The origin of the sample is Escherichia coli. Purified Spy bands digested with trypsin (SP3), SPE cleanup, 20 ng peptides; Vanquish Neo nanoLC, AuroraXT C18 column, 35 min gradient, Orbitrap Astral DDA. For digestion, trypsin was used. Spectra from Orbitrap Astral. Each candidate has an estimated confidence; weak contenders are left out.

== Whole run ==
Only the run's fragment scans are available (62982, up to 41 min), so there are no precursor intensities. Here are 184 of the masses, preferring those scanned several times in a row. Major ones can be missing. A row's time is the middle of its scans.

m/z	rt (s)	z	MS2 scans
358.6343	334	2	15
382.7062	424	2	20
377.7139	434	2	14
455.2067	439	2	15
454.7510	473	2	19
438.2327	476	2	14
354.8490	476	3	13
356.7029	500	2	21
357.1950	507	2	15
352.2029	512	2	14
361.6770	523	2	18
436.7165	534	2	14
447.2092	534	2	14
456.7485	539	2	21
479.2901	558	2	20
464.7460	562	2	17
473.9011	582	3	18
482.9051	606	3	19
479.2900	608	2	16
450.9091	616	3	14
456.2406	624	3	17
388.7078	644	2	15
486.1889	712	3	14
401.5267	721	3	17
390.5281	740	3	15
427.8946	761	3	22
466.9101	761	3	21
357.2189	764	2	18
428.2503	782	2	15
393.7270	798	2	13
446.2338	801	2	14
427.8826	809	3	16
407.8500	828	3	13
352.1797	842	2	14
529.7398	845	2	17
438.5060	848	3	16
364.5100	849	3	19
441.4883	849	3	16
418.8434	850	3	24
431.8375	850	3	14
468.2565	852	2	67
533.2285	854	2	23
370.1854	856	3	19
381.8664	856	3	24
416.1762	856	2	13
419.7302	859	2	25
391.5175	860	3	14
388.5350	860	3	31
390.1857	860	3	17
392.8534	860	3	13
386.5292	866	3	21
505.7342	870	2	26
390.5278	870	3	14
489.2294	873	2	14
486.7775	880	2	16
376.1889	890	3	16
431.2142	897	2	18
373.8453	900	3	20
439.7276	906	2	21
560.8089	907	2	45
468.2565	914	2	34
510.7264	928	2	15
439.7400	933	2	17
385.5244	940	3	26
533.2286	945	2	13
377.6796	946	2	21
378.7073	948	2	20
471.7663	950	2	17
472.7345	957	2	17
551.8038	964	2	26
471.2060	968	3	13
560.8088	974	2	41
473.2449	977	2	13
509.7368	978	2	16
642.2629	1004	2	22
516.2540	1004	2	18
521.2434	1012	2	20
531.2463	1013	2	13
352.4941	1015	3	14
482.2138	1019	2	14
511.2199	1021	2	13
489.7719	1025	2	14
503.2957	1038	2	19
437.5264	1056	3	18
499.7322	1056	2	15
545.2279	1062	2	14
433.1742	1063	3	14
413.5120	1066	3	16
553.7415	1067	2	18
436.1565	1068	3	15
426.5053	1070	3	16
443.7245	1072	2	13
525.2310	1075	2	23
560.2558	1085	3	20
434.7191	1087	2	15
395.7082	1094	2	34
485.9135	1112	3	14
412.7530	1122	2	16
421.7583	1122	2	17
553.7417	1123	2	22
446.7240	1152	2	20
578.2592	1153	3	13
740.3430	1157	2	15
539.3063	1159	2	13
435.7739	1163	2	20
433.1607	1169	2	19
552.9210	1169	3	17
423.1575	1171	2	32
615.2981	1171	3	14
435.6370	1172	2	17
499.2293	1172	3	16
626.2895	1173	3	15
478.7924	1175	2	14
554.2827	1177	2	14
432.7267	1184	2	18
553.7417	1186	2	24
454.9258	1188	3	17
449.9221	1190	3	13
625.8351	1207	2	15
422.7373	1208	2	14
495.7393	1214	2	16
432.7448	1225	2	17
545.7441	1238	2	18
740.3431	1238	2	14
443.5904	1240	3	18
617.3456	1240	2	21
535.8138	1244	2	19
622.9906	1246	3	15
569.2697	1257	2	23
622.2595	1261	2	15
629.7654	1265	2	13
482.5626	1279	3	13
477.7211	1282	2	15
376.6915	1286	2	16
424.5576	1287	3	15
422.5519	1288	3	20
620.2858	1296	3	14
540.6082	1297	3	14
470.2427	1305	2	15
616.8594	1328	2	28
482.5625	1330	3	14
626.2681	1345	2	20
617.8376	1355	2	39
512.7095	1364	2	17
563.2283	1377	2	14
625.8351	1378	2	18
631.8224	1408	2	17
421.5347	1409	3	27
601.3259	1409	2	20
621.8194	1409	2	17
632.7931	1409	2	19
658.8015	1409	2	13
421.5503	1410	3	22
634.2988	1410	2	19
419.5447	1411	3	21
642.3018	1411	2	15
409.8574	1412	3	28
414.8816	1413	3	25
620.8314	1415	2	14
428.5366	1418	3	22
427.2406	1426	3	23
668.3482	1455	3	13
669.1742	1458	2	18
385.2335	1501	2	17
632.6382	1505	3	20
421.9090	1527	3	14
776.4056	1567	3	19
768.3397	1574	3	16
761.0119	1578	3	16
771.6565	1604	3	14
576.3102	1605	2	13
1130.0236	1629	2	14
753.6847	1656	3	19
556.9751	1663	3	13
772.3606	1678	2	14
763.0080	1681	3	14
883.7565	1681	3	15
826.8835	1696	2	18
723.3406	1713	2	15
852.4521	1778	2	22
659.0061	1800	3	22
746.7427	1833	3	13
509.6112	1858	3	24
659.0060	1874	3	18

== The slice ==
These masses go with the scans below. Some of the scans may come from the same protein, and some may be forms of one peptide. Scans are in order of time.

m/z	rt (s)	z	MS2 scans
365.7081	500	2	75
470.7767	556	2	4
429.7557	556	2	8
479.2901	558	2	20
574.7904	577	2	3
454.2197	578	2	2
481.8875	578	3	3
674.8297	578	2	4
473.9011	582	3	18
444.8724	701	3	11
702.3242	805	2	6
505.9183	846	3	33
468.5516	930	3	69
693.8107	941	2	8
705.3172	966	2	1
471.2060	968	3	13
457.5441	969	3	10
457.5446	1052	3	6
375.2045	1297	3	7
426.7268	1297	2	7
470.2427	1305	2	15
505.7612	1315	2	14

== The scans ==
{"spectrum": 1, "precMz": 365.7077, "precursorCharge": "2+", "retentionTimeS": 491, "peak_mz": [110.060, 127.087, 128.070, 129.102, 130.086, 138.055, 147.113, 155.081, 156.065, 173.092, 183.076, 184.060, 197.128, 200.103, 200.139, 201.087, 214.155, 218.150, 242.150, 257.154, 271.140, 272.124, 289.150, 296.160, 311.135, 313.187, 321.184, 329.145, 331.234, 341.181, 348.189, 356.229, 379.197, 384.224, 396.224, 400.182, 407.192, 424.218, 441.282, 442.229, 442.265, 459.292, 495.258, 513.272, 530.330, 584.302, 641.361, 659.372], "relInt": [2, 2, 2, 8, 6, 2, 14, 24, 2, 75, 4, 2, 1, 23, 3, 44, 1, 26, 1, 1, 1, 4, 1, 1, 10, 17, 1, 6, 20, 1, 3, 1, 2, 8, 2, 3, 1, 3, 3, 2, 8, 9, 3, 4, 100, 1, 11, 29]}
Top hit: AEAQIAK
Posterior probability: 99%
Other contenders: n/a
Source protein: Periplasmic chaperone Spy (spy, P77754)
Assigned peaks: 129.10 is y1-H2O, 130.09 is y1-NH3, 147.11 is y1, 173.09 is a2, 183.08 is b2-H2O, 200.10 is AQ internal, 200.14 is y2-H2O, 201.09 is b2, 214.16 is QI-CO internal, 218.15 is y2, 242.15 is QI internal, 257.15 is y5-NH3^2, 272.12 is b3, 311.14 is EAQ-H2O internal, 313.19 is AQI internal, 321.18 is y6-H2O^2, 329.15 is EAQ internal, 331.23 is y3, 384.22 is AQIA internal, 400.18 is b4, 441.28 is y4-H2O, 442.23 is EAQI internal, 442.27 is y4-NH3, 459.29 is y4, 495.26 is b5-H2O, 513.27 is b5, 530.33 is y5, 584.30 is b6, 641.36 is y6-H2O, 659.37 is y6

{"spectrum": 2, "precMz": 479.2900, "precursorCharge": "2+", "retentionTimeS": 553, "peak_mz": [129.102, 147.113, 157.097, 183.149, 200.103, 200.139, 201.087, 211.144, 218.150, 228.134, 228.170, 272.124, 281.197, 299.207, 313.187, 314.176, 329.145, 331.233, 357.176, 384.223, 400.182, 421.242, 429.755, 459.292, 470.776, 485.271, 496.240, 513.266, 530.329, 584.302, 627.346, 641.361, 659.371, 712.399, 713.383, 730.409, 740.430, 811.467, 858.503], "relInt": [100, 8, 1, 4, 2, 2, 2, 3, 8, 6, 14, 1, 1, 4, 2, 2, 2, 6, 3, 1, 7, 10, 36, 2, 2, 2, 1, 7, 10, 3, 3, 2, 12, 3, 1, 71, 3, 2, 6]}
Compared with scan 1, this peptide measures about 227.16 Da heavier. Shared peaks include that scan's y1, y2, y3, y4, y5 and y6. Shifted by that mass: scan 1's b4 to 627.35 (b6 here), b5 to 740.43 (b7 here), b6 to 811.47 (b8 here).
Top hit: VKAEAQIAK
Posterior probability: 99%
Other contenders: n/a
Source protein: Periplasmic chaperone Spy (spy, P77754)
Assigned peaks: 129.10 is y1-H2O, 147.11 is y1, 200.10 is AQ internal, 200.14 is y2-H2O, 201.09 is AE internal, 211.14 is b2-NH3, 218.15 is y2, 228.17 is b2, 272.12 is AEA internal, 281.20 is b3-H2O, 299.21 is b3, 313.19 is AQI internal, 314.18 is b6^2, 329.15 is EAQ internal, 331.23 is y3, 384.22 is AQIA internal, 400.18 is AEAQ internal, 421.24 is y8-NH3^2, 429.76 is y8^2, 459.29 is y4, 470.78 is precursor-NH3^2, 530.33 is y5, 627.35 is b6, 641.36 is y6-H2O, 659.37 is y6, 712.40 is y7-H2O, 713.38 is y7-NH3, 730.41 is y7, 740.43 is b7, 811.47 is b8, 858.50 is y8

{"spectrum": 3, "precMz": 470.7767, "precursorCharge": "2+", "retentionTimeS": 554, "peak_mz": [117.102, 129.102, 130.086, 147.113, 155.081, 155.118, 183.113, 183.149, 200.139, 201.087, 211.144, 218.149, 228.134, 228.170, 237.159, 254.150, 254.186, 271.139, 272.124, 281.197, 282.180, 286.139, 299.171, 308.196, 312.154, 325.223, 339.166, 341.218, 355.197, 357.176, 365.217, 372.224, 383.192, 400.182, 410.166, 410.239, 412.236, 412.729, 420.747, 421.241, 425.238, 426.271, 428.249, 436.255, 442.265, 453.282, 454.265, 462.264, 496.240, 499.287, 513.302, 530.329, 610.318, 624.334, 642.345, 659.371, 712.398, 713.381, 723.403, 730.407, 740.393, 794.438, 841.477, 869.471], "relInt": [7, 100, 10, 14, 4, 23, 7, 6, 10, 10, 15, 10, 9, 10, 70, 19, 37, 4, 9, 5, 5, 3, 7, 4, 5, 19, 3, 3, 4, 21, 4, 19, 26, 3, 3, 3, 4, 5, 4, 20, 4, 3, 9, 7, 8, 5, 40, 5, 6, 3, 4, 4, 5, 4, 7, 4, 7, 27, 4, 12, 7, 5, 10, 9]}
Relative to scan 2, this peptide measures about 17.03 Da lighter. Recurring here: scan 2's b2, y1 and y2. Moved by the same mass: that scan's b6 to 610.32, b7 to 723.40, b8 to 794.44, y4 to 442.27, y5 to 513.30.
Top hit: VKAEAQ(-nh3)IAK
Posterior probability: 75%
Other contenders: n/a
Source protein: Periplasmic chaperone Spy (spy, P77754), if the peptide is right
Assigned peaks: 129.10 is y1-H2O, 130.09 is y1-NH3, 147.11 is y1, 200.14 is y2-H2O, 211.14 is b2-NH3, 218.15 is y2, 228.17 is b2, 272.12 is AEA internal, 281.20 is b3-H2O, 282.18 is b3-NH3, 410.24 is b4-H2O, 412.24 is y8-H2O^2, 412.73 is y8-NH3^2, 421.24 is y8^2, 425.24 is y4-NH3, 428.25 is b4, 442.27 is y4, 462.26 is precursor-NH3^2, 499.29 is b5, 513.30 is y5, 610.32 is b6, 624.33 is y6-H2O, 642.35 is y6, 713.38 is y7, 723.40 is b7, 794.44 is b8, 841.48 is y8

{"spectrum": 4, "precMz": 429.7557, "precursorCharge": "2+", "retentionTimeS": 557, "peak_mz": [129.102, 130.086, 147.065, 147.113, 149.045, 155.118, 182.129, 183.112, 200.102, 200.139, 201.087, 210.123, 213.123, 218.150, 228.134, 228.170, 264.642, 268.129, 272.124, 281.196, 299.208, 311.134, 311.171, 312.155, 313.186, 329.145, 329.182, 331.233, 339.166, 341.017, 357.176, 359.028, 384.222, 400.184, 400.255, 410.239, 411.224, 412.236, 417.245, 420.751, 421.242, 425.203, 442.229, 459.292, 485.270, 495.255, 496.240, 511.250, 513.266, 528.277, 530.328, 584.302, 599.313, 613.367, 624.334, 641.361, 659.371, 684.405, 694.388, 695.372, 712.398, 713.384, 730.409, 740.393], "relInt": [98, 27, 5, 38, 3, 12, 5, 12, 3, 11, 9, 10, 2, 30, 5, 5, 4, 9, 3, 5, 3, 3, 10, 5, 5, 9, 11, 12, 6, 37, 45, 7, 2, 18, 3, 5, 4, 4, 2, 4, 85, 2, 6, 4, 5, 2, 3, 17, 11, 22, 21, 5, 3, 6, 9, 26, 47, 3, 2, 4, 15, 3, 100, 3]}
Compared with scan 2, this peptide measures about 99.07 Da lighter. Shared peaks include scan 2's y1, y2, y3, y4, y5, y6 and y7. Moved by the same mass, divided by the ion's charge: scan 2's b3 to 200.14 (b2 here), b6 to 528.28 (b5 here), b6^2 to 264.64 (b5^2 here), b7 to 641.36 (b6 here), b8 to 712.40 (b7 here).
Top hit: KAEAQIAK
Posterior probability: 99%
Other contenders: n/a
Source protein: Periplasmic chaperone Spy (spy, P77754)
Assigned peaks: 129.10 is y1-H2O, 130.09 is y1-NH3, 147.11 is y1, 182.13 is b2-H2O, 183.11 is b2-NH3, 200.10 is AQ internal, 200.14 is b2, 201.09 is AE internal, 218.15 is y2, 264.64 is b5^2, 272.12 is AEA internal, 311.13 is EAQ-H2O internal, 311.17 is b3-H2O, 312.16 is b3-NH3, 313.19 is AQI internal, 329.15 is EAQ internal, 329.18 is b3, 331.23 is y3, 384.22 is AQIA internal, 400.18 is AEAQ internal, 420.75 is precursor-H2O^2, 421.24 is precursor-NH3^2, 442.23 is EAQI internal, 459.29 is y4, 511.25 is b5-NH3, 528.28 is b5, 530.33 is y5, 613.37 is a6, 624.33 is b6-NH3, 641.36 is b6, 659.37 is y6, 684.41 is a7, 694.39 is b7-H2O, 695.37 is b7-NH3, 712.40 is b7, 713.38 is y7-NH3, 730.41 is y7

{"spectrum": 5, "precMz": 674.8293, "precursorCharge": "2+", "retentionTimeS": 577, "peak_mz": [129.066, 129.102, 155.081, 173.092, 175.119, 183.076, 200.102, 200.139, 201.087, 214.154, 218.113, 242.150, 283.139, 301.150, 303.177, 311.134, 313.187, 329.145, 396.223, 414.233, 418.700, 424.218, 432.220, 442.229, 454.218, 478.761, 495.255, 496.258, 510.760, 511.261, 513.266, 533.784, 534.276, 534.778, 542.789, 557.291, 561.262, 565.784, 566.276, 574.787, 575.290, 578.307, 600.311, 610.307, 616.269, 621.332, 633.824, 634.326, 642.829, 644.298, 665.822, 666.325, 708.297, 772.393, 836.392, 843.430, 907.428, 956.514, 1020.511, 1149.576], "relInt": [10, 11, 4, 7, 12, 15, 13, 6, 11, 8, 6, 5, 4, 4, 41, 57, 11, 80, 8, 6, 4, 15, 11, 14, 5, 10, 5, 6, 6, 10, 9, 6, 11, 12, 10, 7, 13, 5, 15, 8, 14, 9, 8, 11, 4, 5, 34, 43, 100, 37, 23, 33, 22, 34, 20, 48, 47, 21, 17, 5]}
Top hit: EAQIAKM(ox)EEQR
Posterior probability: 99%
Other contenders: n/a
Source protein: Periplasmic chaperone Spy (spy, P77754)
Assigned peaks: 173.09 is a2, 175.12 is y1, 183.08 is b2-H2O, 200.10 is AQ internal, 200.14 is AK internal, 201.09 is b2, 214.15 is QI-CO internal, 242.15 is QI internal, 301.15 is a3, 303.18 is y2, 311.13 is b3-H2O, 313.19 is AQI internal, 329.15 is b3, 414.23 is a4, 418.70 is y6^2, 424.22 is b4-H2O, 432.22 is y3, 442.23 is b4, 454.22 is y7^2, 478.76 is y8-CH4SO^2, 495.26 is b5-H2O, 510.76 is y8^2, 513.27 is b5, 542.79 is y9-CH4SO^2, 561.26 is y4, 565.78 is y9-H2O^2, 566.28 is y9-NH3^2, 574.79 is y9^2, 578.31 is y10-CH4SO^2, 610.31 is y10^2, 642.83 is precursor-CH4SO^2, 644.30 is y5-CH4SO, 665.82 is precursor-H2O^2, 666.33 is precursor-H2O^2 isotope, 708.30 is y5, 772.39 is y6-CH4SO, 836.39 is y6, 843.43 is y7-CH4SO, 907.43 is y7, 956.51 is y8-CH4SO, 1020.51 is y8

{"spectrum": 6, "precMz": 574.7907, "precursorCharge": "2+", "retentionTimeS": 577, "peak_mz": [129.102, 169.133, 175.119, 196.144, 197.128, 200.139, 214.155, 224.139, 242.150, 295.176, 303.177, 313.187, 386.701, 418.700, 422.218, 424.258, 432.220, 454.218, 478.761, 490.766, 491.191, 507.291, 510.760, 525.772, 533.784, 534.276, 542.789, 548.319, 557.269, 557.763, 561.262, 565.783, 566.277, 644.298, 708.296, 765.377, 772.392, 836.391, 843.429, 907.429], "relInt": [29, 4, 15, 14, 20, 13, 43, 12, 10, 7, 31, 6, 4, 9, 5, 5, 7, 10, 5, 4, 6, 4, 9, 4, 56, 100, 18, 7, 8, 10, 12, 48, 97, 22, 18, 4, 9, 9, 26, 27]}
Compared with scan 5, this peptide measures about 200.08 Da lighter. Shared peaks include that scan's y3, y4, y5, y6, y6^2, y7, y7^2 and y8^2. Shifted by that mass: that scan's b4 to 242.15 (b2 here), b5 to 313.19 (b3 here).
Top hit: QIAKM(ox)EEQR
Posterior probability: 99%
Other contenders: n/a
Source protein: Periplasmic chaperone Spy (spy, P77754)
Assigned peaks: 175.12 is y1, 200.14 is AK internal, 214.16 is a2, 224.14 is b2-H2O, 242.15 is b2, 295.18 is b3-H2O, 303.18 is y2, 313.19 is b3, 386.70 is y6-CH4SO^2, 418.70 is y6^2, 422.22 is y7-CH4SO^2, 424.26 is b4-NH3, 432.22 is y3, 454.22 is y7^2, 478.76 is y8-CH4SO^2, 510.76 is y8^2, 542.79 is precursor-CH4SO^2, 561.26 is y4, 565.78 is precursor-H2O^2, 566.28 is precursor-NH3^2, 644.30 is y5-CH4SO, 708.30 is y5, 772.39 is y6-CH4SO, 836.39 is y6, 843.43 is y7-CH4SO, 907.43 is y7

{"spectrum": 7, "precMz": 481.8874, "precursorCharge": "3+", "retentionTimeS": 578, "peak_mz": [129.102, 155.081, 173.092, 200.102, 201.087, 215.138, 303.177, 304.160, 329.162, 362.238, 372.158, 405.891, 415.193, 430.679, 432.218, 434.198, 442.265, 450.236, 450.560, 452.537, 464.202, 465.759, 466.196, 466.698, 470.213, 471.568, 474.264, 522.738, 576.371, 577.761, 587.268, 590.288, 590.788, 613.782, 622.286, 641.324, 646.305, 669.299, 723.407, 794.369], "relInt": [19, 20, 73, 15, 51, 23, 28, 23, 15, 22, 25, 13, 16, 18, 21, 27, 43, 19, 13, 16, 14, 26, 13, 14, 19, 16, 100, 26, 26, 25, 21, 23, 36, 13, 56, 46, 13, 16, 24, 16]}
Relative to scan 5, the neutral mass is about 95.00 Da heavier. Shared peaks include scan 5's y2 and y3. Moved by the same mass, divided by the ion's charge: scan 5's y6^2 to 466.20 (y7^2 here), y9^2 to 622.29 (y10^2 here).
Top hit: AEAQIAKM(ox)EEQR plus an aluminium ion in place of three protons (+23.958 Da), site not determined
Posterior probability: 90%
Other contenders: n/a
Source protein: Periplasmic chaperone Spy (spy, P77754)
Assigned peaks: 173.09 is a2, 201.09 is b2, 303.18 is y2, 415.19 is y3-NH3, 430.68 is y6^2, 432.22 is y3, 434.20 is y7-CH4SO^2, 466.20 is y7^2, 466.70 is y7^2 isotope, 522.74 is y8^2, 577.76 is y9-H2O^2, 590.29 is y10-CH4SO^2, 622.29 is y10^2

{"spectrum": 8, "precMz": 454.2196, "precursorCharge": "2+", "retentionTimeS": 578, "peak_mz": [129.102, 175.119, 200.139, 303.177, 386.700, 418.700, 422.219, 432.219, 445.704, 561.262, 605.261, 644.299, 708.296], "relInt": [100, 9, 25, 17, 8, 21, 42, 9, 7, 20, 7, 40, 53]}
Compared with scan 6, the neutral mass is about 241.14 Da lighter. Recurring here: scan 6's y1, y2, y3, y4, y5 and y6^2.
Top hit: AKM(ox)EEQR
Posterior probability: 99%
Other contenders: n/a
Source protein: Periplasmic chaperone Spy (spy, P77754)
Assigned peaks: 175.12 is y1, 200.14 is b2, 303.18 is y2, 386.70 is y6-CH4SO^2, 418.70 is y6^2, 422.22 is precursor-CH4SO^2, 432.22 is y3, 445.70 is precursor-NH3^2, 561.26 is y4, 605.26 is b5, 644.30 is y5-CH4SO, 708.30 is y5

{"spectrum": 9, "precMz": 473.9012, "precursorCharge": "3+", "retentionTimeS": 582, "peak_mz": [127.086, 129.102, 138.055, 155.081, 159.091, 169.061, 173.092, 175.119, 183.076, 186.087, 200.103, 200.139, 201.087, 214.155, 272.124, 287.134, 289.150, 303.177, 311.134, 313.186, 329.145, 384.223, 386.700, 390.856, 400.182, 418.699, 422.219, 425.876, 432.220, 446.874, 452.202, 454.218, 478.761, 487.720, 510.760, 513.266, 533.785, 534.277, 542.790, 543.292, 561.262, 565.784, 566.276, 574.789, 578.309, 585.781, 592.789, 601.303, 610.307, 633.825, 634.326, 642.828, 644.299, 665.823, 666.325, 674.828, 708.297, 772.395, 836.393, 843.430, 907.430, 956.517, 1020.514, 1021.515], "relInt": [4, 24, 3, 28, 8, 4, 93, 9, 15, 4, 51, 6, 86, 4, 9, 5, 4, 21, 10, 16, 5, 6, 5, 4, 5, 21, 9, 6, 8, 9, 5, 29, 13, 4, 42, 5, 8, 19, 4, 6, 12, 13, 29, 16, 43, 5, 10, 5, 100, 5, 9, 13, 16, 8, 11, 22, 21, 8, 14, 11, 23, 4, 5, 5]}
Compared with scan 7, this peptide measures about 23.96 Da lighter. The peaks in common include that scan's b2, y2 and y3. Shifted by that mass, divided by the ion's charge: that scan's y6^2 to 418.70, y7^2 to 454.22, y8^2 to 510.76, y10^2 to 610.31.
Top hit: AEAQIAKM(ox)EEQR
Posterior probability: 99%
Other contenders: n/a
Source protein: Periplasmic chaperone Spy (spy, P77754)
Assigned peaks: 173.09 is a2, 175.12 is y1, 183.08 is b2-H2O, 200.10 is AQ internal, 200.14 is AK internal, 201.09 is b2, 272.12 is b3, 303.18 is y2, 311.13 is EAQ-H2O internal, 313.19 is AQI internal, 329.15 is EAQ internal, 384.22 is AQIA internal, 386.70 is y6-CH4SO^2, 400.18 is b4, 418.70 is y6^2, 422.22 is y7-CH4SO^2, 432.22 is y3, 454.22 is y7^2, 478.76 is y8-CH4SO^2, 510.76 is y8^2, 513.27 is b5, 542.79 is y9-CH4SO^2, 561.26 is y4, 565.78 is y9-H2O^2, 566.28 is y9-NH3^2, 574.79 is y9^2, 578.31 is y10-CH4SO^2, 601.30 is y10-H2O^2, 610.31 is y10^2, 642.83 is y11-CH4SO^2, 644.30 is y5-CH4SO, 665.82 is y11-H2O^2, 666.33 is y11-H2O^2 isotope, 674.83 is y11^2, 708.30 is y5, 772.40 is y6-CH4SO, 836.39 is y6, 843.43 is y7-CH4SO, 907.43 is y7, 956.52 is y8-CH4SO, 1020.51 is y8, 1021.52 is y8 isotope

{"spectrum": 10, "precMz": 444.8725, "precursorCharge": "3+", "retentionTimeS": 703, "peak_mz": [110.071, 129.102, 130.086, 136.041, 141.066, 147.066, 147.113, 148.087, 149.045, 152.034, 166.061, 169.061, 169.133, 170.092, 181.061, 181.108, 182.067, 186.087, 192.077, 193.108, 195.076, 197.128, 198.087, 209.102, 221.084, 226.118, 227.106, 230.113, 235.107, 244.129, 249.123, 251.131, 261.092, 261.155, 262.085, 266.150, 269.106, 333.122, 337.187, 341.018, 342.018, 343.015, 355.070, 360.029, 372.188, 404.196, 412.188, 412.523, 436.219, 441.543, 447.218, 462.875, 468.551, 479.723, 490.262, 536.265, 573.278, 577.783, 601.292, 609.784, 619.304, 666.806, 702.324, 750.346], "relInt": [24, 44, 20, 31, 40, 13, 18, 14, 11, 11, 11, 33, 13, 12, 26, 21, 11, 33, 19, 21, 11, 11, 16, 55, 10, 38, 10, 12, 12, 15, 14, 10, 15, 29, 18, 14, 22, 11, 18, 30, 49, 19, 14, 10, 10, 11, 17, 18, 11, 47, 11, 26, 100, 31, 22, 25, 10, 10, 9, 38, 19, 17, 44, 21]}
Top hit: NM(ox)LAHMETQNK
Posterior probability: 99%
Other contenders: n/a
Source protein: Periplasmic chaperone Spy (spy, P77754)
Assigned peaks: 110.07 is Imm-H, 129.10 is y1-H2O, 130.09 is y1-NH3, 147.11 is y1, 198.09 is b2-CH4SO, 244.13 is y2-NH3, 261.16 is y2, 262.09 is b2, 372.19 is y3-NH3, 479.72 is y8^2, 490.26 is y4, 536.27 is y9^2, 577.78 is y10-CH4SO^2, 601.29 is y5-H2O, 609.78 is y10^2, 619.30 is y5, 666.81 is precursor^2, 750.35 is y6

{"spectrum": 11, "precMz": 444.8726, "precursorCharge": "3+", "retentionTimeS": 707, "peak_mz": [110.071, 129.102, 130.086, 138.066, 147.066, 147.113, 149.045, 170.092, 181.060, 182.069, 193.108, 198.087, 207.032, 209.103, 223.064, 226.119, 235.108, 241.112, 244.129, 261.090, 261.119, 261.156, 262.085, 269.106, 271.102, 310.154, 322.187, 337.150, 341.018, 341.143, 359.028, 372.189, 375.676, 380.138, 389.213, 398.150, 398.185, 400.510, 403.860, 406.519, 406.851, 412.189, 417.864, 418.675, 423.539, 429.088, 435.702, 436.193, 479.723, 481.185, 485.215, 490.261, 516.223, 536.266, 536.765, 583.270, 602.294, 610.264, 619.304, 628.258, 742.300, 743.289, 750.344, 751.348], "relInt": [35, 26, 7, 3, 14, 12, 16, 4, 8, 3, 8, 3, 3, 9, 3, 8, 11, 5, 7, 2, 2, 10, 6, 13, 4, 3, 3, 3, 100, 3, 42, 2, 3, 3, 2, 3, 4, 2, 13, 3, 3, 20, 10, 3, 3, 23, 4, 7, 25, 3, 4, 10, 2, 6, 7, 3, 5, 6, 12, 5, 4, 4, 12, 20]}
The same precursor as scan 10 and at about the same time. The peaks in common include scan 10's b2, y1, y2, y4, y5, y6, y8^2 and y9^2.
Top hit: NM(ox)LAHMETQNK
Posterior probability: 99%
Other contenders: n/a
Source protein: Periplasmic chaperone Spy (spy, P77754)
Assigned peaks: 110.07 is Imm-H, 129.10 is y1-H2O, 130.09 is y1-NH3, 147.11 is y1, 198.09 is b2-CH4SO, 244.13 is y2-NH3, 261.16 is y2, 262.09 is b2, 310.15 is y5^2, 322.19 is LAH internal, 372.19 is y3-NH3, 375.68 is y6^2, 380.14 is HME-H2O internal, 389.21 is y3, 398.15 is HME internal, 423.54 is precursor-CH4SO^3, 479.72 is y8^2, 490.26 is y4, 536.27 is y9^2, 536.77 is y9^2 isotope, 583.27 is b5, 619.30 is y5, 750.34 is y6

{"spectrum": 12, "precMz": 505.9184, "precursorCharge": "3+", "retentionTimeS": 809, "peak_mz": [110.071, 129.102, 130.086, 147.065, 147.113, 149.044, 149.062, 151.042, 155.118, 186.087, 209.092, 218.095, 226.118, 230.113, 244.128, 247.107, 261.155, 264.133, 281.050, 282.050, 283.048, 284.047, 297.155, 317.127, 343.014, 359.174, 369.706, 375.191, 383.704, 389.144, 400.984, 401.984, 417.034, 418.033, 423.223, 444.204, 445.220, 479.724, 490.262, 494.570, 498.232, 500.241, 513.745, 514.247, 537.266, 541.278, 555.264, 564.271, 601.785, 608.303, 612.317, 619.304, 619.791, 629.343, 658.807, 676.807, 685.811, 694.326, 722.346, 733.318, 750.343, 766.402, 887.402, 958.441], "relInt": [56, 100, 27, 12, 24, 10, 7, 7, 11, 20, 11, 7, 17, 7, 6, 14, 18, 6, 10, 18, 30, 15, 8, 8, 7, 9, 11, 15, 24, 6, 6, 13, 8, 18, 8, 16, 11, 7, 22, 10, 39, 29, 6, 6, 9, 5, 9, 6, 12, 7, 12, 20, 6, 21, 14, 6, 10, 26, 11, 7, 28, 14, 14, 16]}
Compared with scan 11, this peptide measures about 183.14 Da heavier. Shared peaks include that scan's y1, y2, y4, y5, y6 and y8^2. Shifted by that mass: that scan's b2 to 445.22 (b4 here), b5 to 766.40 (b7 here).
Top hit: KANMLAHMETQNK
Posterior probability: 99%
Other contenders: n/a
Source protein: Periplasmic chaperone Spy (spy, P77754)
Assigned peaks: 110.07 is Imm-H, 129.10 is y1-H2O, 130.09 is y1-NH3, 147.11 is y1, 186.09 is AN internal, 230.11 is TQ internal, 244.13 is y2-NH3, 261.16 is y2, 297.16 is b3-NH3, 317.13 is ANM internal, 359.17 is NML internal, 375.19 is b7-NH3^2, 383.70 is b7^2, 444.20 is y7^2, 445.22 is b4, 479.72 is y8^2, 490.26 is y4, 500.24 is precursor-NH3^3, 513.75 is b9^2, 514.25 is b9^2 isotope, 541.28 is b5-NH3, 555.26 is b10-H2O^2, 564.27 is b10^2, 601.79 is y10^2, 612.32 is b6-NH3, 619.30 is y5, 619.79 is b11-NH3^2, 629.34 is b6, 658.81 is y11^2, 676.81 is b12-NH3^2, 685.81 is y12-NH3^2, 694.33 is y12^2, 733.32 is y6-NH3, 750.34 is y6, 766.40 is b7, 887.40 is y7, 958.44 is y8

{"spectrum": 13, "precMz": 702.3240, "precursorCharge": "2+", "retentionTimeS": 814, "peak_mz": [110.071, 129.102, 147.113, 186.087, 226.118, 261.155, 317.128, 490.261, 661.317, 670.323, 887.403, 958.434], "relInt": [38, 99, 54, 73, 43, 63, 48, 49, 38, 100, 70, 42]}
Compared with scan 11, the neutral mass is about 71.04 Da heavier. Shared peaks include that scan's y1, y2 and y4.
Top hit: ANM(ox)LAHMETQNK
Posterior probability: 98%
Other contenders: n/a
Source protein: Periplasmic chaperone Spy (spy, P77754)
Assigned peaks: 110.07 is Imm-H, 129.10 is y1-H2O, 147.11 is y1, 186.09 is b2, 261.16 is y2, 490.26 is y4, 670.32 is precursor-CH4SO^2, 887.40 is y7, 958.43 is y8

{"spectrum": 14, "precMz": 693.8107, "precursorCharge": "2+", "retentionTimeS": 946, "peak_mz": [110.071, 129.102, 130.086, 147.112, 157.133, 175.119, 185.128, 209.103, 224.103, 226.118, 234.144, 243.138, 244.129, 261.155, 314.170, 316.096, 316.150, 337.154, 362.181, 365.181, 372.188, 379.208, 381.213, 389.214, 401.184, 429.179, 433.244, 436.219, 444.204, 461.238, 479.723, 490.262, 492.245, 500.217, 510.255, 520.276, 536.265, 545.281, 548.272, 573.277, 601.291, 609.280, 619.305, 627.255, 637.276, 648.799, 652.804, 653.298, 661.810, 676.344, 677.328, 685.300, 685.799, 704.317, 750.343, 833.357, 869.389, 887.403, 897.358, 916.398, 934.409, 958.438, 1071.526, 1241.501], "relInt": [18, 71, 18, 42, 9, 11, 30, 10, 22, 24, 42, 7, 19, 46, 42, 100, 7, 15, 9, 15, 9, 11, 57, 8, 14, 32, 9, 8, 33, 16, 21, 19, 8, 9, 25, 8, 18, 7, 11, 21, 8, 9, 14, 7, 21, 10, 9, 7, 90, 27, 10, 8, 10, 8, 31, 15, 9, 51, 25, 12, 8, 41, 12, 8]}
Against scan 13, this peptide measures about 17.03 Da lighter. Recurring here: that scan's y1, y2, y4, y7 and y8.
Top hit: AN(-nh3)M(ox)LAHMETQNK
Posterior probability: 75%
Other contenders: n/a
Source protein: Periplasmic chaperone Spy (spy, P77754), if the peptide is right
Assigned peaks: 110.07 is Imm-H, 129.10 is y1-H2O, 130.09 is y1-NH3, 147.11 is y1, 157.13 is LA-CO internal, 185.13 is LA internal, 209.10 is AH internal, 244.13 is y2-NH3, 261.16 is y2, 316.10 is b3, 365.18 is b4-CH4SO, 372.19 is y3-NH3, 389.21 is y3, 401.18 is a4, 429.18 is b4, 436.22 is b5-CH4SO, 444.20 is y7^2, 479.72 is y8^2, 490.26 is y4, 500.22 is b5, 536.27 is y9^2, 573.28 is b6-CH4SO, 601.29 is y5-H2O, 609.28 is a6, 619.31 is y5, 637.28 is b6, 661.81 is precursor-CH4SO^2, 685.30 is precursor-NH3^2, 685.80 is precursor-NH3^2 isotope, 704.32 is b7-CH4SO, 750.34 is y6, 833.36 is b8-CH4SO, 869.39 is y7-H2O, 887.40 is y7, 897.36 is b8, 934.41 is b9-CH4SO, 958.44 is y8, 1071.53 is y9

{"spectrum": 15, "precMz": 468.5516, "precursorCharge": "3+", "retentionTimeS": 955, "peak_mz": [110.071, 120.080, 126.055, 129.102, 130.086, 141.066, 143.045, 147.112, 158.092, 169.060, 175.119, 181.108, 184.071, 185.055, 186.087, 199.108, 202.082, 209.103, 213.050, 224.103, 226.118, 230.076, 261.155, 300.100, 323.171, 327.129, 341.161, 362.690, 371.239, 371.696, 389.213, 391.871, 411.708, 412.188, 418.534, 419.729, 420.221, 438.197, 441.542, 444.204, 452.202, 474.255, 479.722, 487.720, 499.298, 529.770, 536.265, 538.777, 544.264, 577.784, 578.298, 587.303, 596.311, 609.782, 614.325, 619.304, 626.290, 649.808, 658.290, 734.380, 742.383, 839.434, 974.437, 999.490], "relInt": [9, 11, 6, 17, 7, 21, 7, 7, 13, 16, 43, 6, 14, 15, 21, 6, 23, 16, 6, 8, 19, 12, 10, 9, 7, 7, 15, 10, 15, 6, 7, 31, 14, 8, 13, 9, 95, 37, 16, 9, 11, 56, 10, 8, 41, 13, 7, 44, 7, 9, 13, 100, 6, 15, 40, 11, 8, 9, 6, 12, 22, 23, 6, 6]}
The same neutral mass as scan 13, in a different charge state, but 2 min later. A modification may sit on another residue here, which would move the fragments between the two sites. Shared peaks include scan 13's b2, y1 and y2.
Top hit: ANMLAHM(ox)ETQNK
Posterior probability: 90%
Other contenders: n/a
Source protein: Periplasmic chaperone Spy (spy, P77754)
Assigned peaks: 110.07 is Imm-H, 129.10 is y1-H2O, 130.09 is y1-NH3, 147.11 is y1, 158.09 is a2, 169.06 is b2-NH3, 186.09 is b2, 261.16 is y2, 300.10 is b3-NH3, 389.21 is y3, 452.20 is y7^2, 487.72 is y8^2, 544.26 is y9^2, 577.78 is y10-CH4SO^2, 609.78 is y10^2, 619.30 is y5, 658.29 is y11-NH3^2, 974.44 is y8

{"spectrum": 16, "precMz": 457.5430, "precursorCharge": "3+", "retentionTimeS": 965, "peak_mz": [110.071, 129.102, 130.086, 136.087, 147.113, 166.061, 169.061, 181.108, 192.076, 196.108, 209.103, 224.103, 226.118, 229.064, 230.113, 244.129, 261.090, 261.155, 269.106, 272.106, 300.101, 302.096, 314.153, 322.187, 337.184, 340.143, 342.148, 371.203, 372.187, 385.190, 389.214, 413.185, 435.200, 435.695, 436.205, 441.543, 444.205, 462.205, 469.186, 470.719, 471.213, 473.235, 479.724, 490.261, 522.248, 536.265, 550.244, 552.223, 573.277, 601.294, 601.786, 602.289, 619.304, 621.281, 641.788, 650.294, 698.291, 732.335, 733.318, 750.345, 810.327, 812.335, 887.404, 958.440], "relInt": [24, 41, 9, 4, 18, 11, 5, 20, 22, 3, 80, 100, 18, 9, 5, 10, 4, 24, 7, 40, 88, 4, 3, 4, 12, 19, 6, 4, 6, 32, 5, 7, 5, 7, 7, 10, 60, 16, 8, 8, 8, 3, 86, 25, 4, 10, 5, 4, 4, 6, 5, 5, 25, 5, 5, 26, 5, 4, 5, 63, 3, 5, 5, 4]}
Relative to scan 15, this peptide measures about 33.03 Da lighter. The peaks in common include scan 15's y1, y2, y3 and y5.
Top hit: AN(-nh3)MLAHMETQNK
Posterior probability: 75%
Other contenders: n/a
Source protein: Periplasmic chaperone Spy (spy, P77754), if the peptide is right
Assigned peaks: 110.07 is Imm-H, 129.10 is y1-H2O, 130.09 is y1-NH3, 147.11 is y1, 169.06 is b2, 181.11 is AH-CO internal, 209.10 is AH internal, 229.06 is N(-nh3)M internal, 230.11 is TQ internal, 244.13 is y2-NH3, 261.09 is ME internal, 261.16 is y2, 269.11 is HM internal, 272.11 is a3, 300.10 is b3, 322.19 is LAH internal, 340.14 is AHM internal, 342.15 is N(-nh3)ML internal, 371.20 is y3-H2O, 372.19 is y3-NH3, 385.19 is a4, 389.21 is y3, 413.19 is b4, 435.20 is y7-H2O^2, 435.70 is y7-NH3^2, 444.21 is y7^2, 469.19 is AHME internal, 470.72 is y8-H2O^2, 471.21 is y8-NH3^2, 473.24 is y4-NH3, 479.72 is y8^2, 490.26 is y4, 536.27 is y9^2, 601.29 is y5-H2O, 601.79 is y10^2, 602.29 is y10^2 isotope, 619.30 is y5, 621.28 is b6, 650.29 is y11^2, 732.34 is y6-H2O, 733.32 is y6-NH3, 750.35 is y6, 887.40 is y7, 958.44 is y8

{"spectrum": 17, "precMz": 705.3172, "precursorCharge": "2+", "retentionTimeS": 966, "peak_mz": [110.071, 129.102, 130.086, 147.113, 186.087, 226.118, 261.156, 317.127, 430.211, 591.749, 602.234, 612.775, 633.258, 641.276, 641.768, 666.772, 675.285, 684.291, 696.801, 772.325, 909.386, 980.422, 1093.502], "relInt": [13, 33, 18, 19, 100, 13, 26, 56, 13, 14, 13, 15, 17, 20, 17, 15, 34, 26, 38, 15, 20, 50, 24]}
Compared with scan 13, the neutral mass is about 5.99 Da heavier. The peaks in common include that scan's b2, y1 and y2.
Top hit: ANMLAHMETQNK, carrying a sodium ion in place of a proton (+21.982 Da) at an undetermined site
Posterior probability: 90%
Other contenders: n/a
Source protein: Periplasmic chaperone Spy (spy, P77754)
Assigned peaks: 110.07 is Imm-H, 129.10 is y1-H2O, 130.09 is y1-NH3, 147.11 is y1, 186.09 is b2, 261.16 is y2, 317.13 is b3, 430.21 is b4, 612.78 is y10^2, 696.80 is precursor-NH3^2, 772.33 is y6, 909.39 is y7, 980.42 is y8, 1093.50 is y9

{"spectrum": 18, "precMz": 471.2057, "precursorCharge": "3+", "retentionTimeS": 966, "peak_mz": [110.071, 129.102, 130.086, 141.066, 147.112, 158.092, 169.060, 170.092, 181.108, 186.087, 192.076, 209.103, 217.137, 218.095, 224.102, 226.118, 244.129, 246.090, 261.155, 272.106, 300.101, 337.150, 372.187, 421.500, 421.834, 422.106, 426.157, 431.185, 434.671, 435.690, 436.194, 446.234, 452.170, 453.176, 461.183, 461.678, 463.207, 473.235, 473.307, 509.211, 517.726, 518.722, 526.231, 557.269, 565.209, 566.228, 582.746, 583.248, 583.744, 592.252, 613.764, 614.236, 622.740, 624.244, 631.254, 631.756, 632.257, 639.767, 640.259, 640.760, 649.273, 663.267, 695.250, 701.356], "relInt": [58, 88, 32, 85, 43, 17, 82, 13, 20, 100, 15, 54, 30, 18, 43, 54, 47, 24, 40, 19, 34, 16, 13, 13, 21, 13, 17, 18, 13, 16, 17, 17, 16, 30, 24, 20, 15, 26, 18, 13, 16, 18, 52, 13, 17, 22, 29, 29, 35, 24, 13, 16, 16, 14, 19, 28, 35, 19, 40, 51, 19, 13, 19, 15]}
Top hit: ANMLAHMETQNK with an aluminium ion in place of three protons (+23.958 Da); the site is not settled
Posterior probability: 40%
Other contenders: n/a
Source protein: Periplasmic chaperone Spy (spy, P77754), if the peptide is right
Assigned peaks: 110.07 is Imm-H, 129.10 is y1-H2O, 130.09 is y1-NH3, 147.11 is y1, 158.09 is a2, 169.06 is b2-NH3, 186.09 is b2, 244.13 is y2-NH3, 261.16 is y2, 300.10 is b3-NH3, 372.19 is y3-NH3, 422.11 is HME(al) internal, 461.68 is b8^2, 473.24 is y4-NH3, 613.76 is y10^2, 624.24 is b11-H2O^2

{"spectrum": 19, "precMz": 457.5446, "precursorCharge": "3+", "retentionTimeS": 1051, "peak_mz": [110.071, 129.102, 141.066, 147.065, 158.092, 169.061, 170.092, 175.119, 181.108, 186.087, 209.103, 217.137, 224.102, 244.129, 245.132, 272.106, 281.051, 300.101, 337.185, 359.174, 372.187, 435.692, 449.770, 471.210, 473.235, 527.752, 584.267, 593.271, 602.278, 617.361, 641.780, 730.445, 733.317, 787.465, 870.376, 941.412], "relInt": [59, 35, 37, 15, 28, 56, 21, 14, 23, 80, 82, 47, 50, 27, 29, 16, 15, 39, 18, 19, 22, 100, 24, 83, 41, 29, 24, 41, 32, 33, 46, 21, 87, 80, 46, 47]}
Top hit: ANMLAHMETQN(-nh3)K
Posterior probability: 40%
Other contenders: ANMLAHMETQ(-nh3)NK, 30%
Too few site-determining ions to place the modification firmly.
Source protein: Periplasmic chaperone Spy (spy, P77754), if the peptide is right
Assigned peaks (best match): 110.07 is Imm-H, 129.10 is y1-H2O, 158.09 is a2, 169.06 is b2-NH3, 181.11 is AH-CO internal, 186.09 is b2, 209.10 is AH internal, 217.14 is ML-CO internal, 244.13 is y2, 245.13 is ML internal, 300.10 is b3-NH3, 359.17 is NML internal, 372.19 is y3, 435.69 is y7^2, 471.21 is y8^2, 473.24 is y4, 527.75 is y9^2, 584.27 is y5-H2O, 593.27 is y10^2, 602.28 is y5, 641.78 is y11-NH3^2, 733.32 is y6, 870.38 is y7, 941.41 is y8

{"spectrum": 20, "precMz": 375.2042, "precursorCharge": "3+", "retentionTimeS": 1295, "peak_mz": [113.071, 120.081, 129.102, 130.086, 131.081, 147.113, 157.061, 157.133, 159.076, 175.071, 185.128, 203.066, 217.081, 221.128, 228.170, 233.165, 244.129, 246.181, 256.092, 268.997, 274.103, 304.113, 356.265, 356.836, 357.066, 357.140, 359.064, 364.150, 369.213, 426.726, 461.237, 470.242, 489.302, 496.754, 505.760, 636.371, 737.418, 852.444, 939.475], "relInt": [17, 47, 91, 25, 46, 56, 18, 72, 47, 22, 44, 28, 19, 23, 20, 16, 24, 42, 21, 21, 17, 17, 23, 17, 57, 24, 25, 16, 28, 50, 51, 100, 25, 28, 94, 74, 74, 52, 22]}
Top hit: IASDTFDKVK
Posterior probability: 99%
Other contenders: n/a
Source protein: Periplasmic chaperone Spy (spy, P77754)
Assigned peaks: 120.08 is Imm-F, 129.10 is y1-H2O, 130.09 is y1-NH3, 131.08 is AS-CO internal, 147.11 is y1, 157.13 is a2, 159.08 is AS internal, 175.07 is SD-CO internal, 185.13 is b2, 203.07 is SD internal, 217.08 is DT internal, 228.17 is y2-H2O, 244.13 is DK internal, 246.18 is y2, 256.09 is ASD-H2O internal, 274.10 is ASD internal, 304.11 is SDT internal, 356.27 is y3-H2O, 364.15 is DTF internal, 369.21 is y6^2, 426.73 is y7^2, 461.24 is y8-H2O^2, 470.24 is y8^2, 489.30 is y4, 496.75 is y9-H2O^2, 505.76 is y9^2, 636.37 is y5, 737.42 is y6, 852.44 is y7, 939.48 is y8

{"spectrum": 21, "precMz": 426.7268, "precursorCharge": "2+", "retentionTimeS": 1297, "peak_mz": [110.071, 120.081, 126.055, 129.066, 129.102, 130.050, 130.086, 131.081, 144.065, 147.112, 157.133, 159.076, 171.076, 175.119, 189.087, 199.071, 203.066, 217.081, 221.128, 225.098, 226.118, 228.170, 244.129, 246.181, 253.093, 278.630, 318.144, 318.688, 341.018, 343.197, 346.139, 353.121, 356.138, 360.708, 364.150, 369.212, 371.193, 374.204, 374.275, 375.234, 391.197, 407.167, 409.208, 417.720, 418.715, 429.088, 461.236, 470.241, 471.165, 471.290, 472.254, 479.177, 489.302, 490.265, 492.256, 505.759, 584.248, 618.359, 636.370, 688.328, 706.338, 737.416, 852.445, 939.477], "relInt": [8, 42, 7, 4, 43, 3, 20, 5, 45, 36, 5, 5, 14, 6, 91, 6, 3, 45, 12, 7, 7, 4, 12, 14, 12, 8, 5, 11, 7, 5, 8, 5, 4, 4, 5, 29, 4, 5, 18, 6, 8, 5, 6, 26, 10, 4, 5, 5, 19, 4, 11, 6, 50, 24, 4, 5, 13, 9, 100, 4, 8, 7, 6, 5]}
Compared with scan 20, the neutral mass is about 271.15 Da lighter. Recurring here: scan 20's y1, y2, y4, y5, y6 and y6^2.
Top hit: DTFDKVK
Posterior probability: 99%
Other contenders: n/a
Source protein: Periplasmic chaperone Spy (spy, P77754)
Assigned peaks: 120.08 is Imm-F, 129.10 is y1-H2O, 130.09 is y1-NH3, 147.11 is y1, 189.09 is a2, 199.07 is b2-H2O, 217.08 is b2, 228.17 is y2-H2O, 244.13 is DK internal, 246.18 is y2, 318.69 is y5^2, 343.20 is DKV internal, 346.14 is b3-H2O, 364.15 is b3, 369.21 is y6^2, 374.28 is y3, 391.20 is FDK internal, 417.72 is precursor-H2O^2, 471.29 is y4-H2O, 479.18 is b4, 489.30 is y4, 490.27 is FDKV internal, 618.36 is y5-H2O, 636.37 is y5, 688.33 is b6-H2O, 706.34 is b6, 737.42 is y6, 852.45 is precursor

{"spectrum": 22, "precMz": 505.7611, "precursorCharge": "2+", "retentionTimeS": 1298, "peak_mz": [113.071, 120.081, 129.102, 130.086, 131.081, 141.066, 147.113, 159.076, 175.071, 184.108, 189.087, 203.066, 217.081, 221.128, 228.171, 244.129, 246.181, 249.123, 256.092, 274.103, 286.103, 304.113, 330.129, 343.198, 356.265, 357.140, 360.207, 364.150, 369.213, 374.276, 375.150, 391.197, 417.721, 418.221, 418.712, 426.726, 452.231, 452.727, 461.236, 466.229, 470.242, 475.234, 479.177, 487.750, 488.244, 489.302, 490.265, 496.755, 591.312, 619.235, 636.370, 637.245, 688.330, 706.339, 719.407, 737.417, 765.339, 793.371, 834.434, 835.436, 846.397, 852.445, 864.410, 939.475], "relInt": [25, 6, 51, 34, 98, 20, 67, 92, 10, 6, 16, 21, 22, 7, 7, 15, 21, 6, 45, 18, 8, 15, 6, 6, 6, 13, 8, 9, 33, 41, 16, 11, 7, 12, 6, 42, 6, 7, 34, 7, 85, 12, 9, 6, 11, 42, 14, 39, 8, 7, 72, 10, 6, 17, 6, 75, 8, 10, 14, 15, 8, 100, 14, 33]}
Against scan 20, the neutral mass is about 113.08 Da lighter. Shared peaks include that scan's y4, y5, y6, y6^2, y7, y7^2, y8 and y8^2.
Top hit: ASDTFDKVK
Posterior probability: 99%
Other contenders: n/a
Source protein: Periplasmic chaperone Spy (spy, P77754)
Assigned peaks: 120.08 is Imm-F, 129.10 is y1-H2O, 130.09 is y1-NH3, 131.08 is a2, 141.07 is b2-H2O, 147.11 is y1, 159.08 is b2, 175.07 is SD-CO internal, 189.09 is DT-CO internal, 203.07 is SD internal, 217.08 is DT internal, 221.13 is TF-CO internal, 228.17 is y2-H2O, 244.13 is DK internal, 246.18 is y2, 249.12 is TF internal, 256.09 is b3-H2O, 274.10 is b3, 286.10 is SDT-H2O internal, 304.11 is SDT internal, 343.20 is DKV internal, 356.27 is y3-H2O, 357.14 is b4-H2O, 360.21 is y6-H2O^2, 364.15 is DTF internal, 369.21 is y6^2, 374.28 is y3, 375.15 is b4, 391.20 is FDK internal, 417.72 is y7-H2O^2, 426.73 is y7^2, 461.24 is y8-H2O^2, 470.24 is y8^2, 479.18 is DTFD internal, 489.30 is y4, 490.27 is FDKV internal, 496.76 is precursor-H2O^2, 619.24 is b6-H2O, 636.37 is y5, 637.25 is b6, 719.41 is y6-H2O, 737.42 is y6, 765.34 is b7, 834.43 is y7-H2O, 846.40 is b8-H2O, 852.45 is y7, 864.41 is b8, 939.48 is y8

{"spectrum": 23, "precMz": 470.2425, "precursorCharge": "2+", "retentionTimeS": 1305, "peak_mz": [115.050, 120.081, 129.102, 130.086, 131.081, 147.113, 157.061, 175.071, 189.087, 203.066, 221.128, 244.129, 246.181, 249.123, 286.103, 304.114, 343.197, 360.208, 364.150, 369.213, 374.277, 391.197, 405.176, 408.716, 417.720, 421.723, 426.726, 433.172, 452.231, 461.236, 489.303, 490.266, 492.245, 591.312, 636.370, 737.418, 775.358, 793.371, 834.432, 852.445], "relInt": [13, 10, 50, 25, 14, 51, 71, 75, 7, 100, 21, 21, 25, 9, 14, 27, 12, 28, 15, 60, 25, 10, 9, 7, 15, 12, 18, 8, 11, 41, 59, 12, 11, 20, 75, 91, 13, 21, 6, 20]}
Compared with scan 22, this peptide measures about 71.04 Da lighter. The peaks in common include that scan's y2, y3, y4, y5, y6, y6^2, y7 and y7^2. Shifted by that mass: that scan's b3 to 203.07 (b2 here), b4 to 304.11 (b3 here), b8 to 793.37 (b7 here).
Top hit: SDTFDKVK
Posterior probability: 99%
Other contenders: n/a
Source protein: Periplasmic chaperone Spy (spy, P77754)
Assigned peaks: 120.08 is Imm-F, 129.10 is y1-H2O, 130.09 is y1-NH3, 147.11 is y1, 175.07 is a2, 203.07 is b2, 221.13 is TF-CO internal, 244.13 is DK internal, 246.18 is y2, 249.12 is TF internal, 286.10 is b3-H2O, 304.11 is b3, 343.20 is DKV internal, 360.21 is y6-H2O^2, 364.15 is DTF internal, 369.21 is y6^2, 374.28 is y3, 391.20 is FDK internal, 417.72 is y7-H2O^2, 426.73 is y7^2, 433.17 is b4-H2O, 461.24 is precursor-H2O^2, 489.30 is y4, 490.27 is FDKV internal, 492.25 is TFDK internal, 636.37 is y5, 737.42 is y6, 775.36 is b7-H2O, 793.37 is b7, 834.43 is y7-H2O, 852.45 is y7

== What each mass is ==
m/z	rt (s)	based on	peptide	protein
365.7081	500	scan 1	AEAQIAK	spy
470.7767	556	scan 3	VKAEAQ(-nh3)IAK (uncertain)	spy, if the peptide is right
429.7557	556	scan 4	KAEAQIAK	spy
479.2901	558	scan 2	VKAEAQIAK	spy
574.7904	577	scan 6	QIAKM(ox)EEQR	spy
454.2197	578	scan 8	AKM(ox)EEQR	spy
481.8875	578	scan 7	AEAQIAKM(ox)EEQR and an aluminium ion in place of three protons (+23.958 Da), position not fixed by the fragments	spy
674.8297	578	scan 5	EAQIAKM(ox)EEQR	spy
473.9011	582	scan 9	AEAQIAKM(ox)EEQR	spy
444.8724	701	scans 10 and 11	NM(ox)LAHMETQNK	spy
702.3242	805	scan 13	ANM(ox)LAHMETQNK	spy
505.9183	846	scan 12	KANMLAHMETQNK	spy
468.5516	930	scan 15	ANMLAHM(ox)ETQNK	spy
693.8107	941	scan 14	AN(-nh3)M(ox)LAHMETQNK (uncertain)	spy, if the peptide is right
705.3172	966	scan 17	ANMLAHMETQNK and a sodium ion in place of a proton (+21.982 Da), position not fixed by the fragments	spy
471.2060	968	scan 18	ANMLAHMETQNK and an aluminium ion in place of three protons (+23.958 Da), position not fixed by the fragments (only a guess)	spy, if the peptide is right
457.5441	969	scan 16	AN(-nh3)MLAHMETQNK (uncertain)	spy, if the peptide is right
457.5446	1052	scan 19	ANMLAHMETQN(-nh3)K (only a guess)	spy, if the peptide is right
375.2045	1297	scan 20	IASDTFDKVK	spy
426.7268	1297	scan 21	DTFDKVK	spy
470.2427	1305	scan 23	SDTFDKVK	spy
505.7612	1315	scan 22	ASDTFDKVK	spy

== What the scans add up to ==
- Scans 1, 2, 4, 5, 6, 7, 8, 9, 10, 11, 12, 13, 15, 17, 20, 21, 22 and 23: 14 peptides of Periplasmic chaperone Spy (spy, P77754). These scans cover residues 91-125 of its 161 residues. Scans 3, 14, 16, 18 and 19 may belong here too.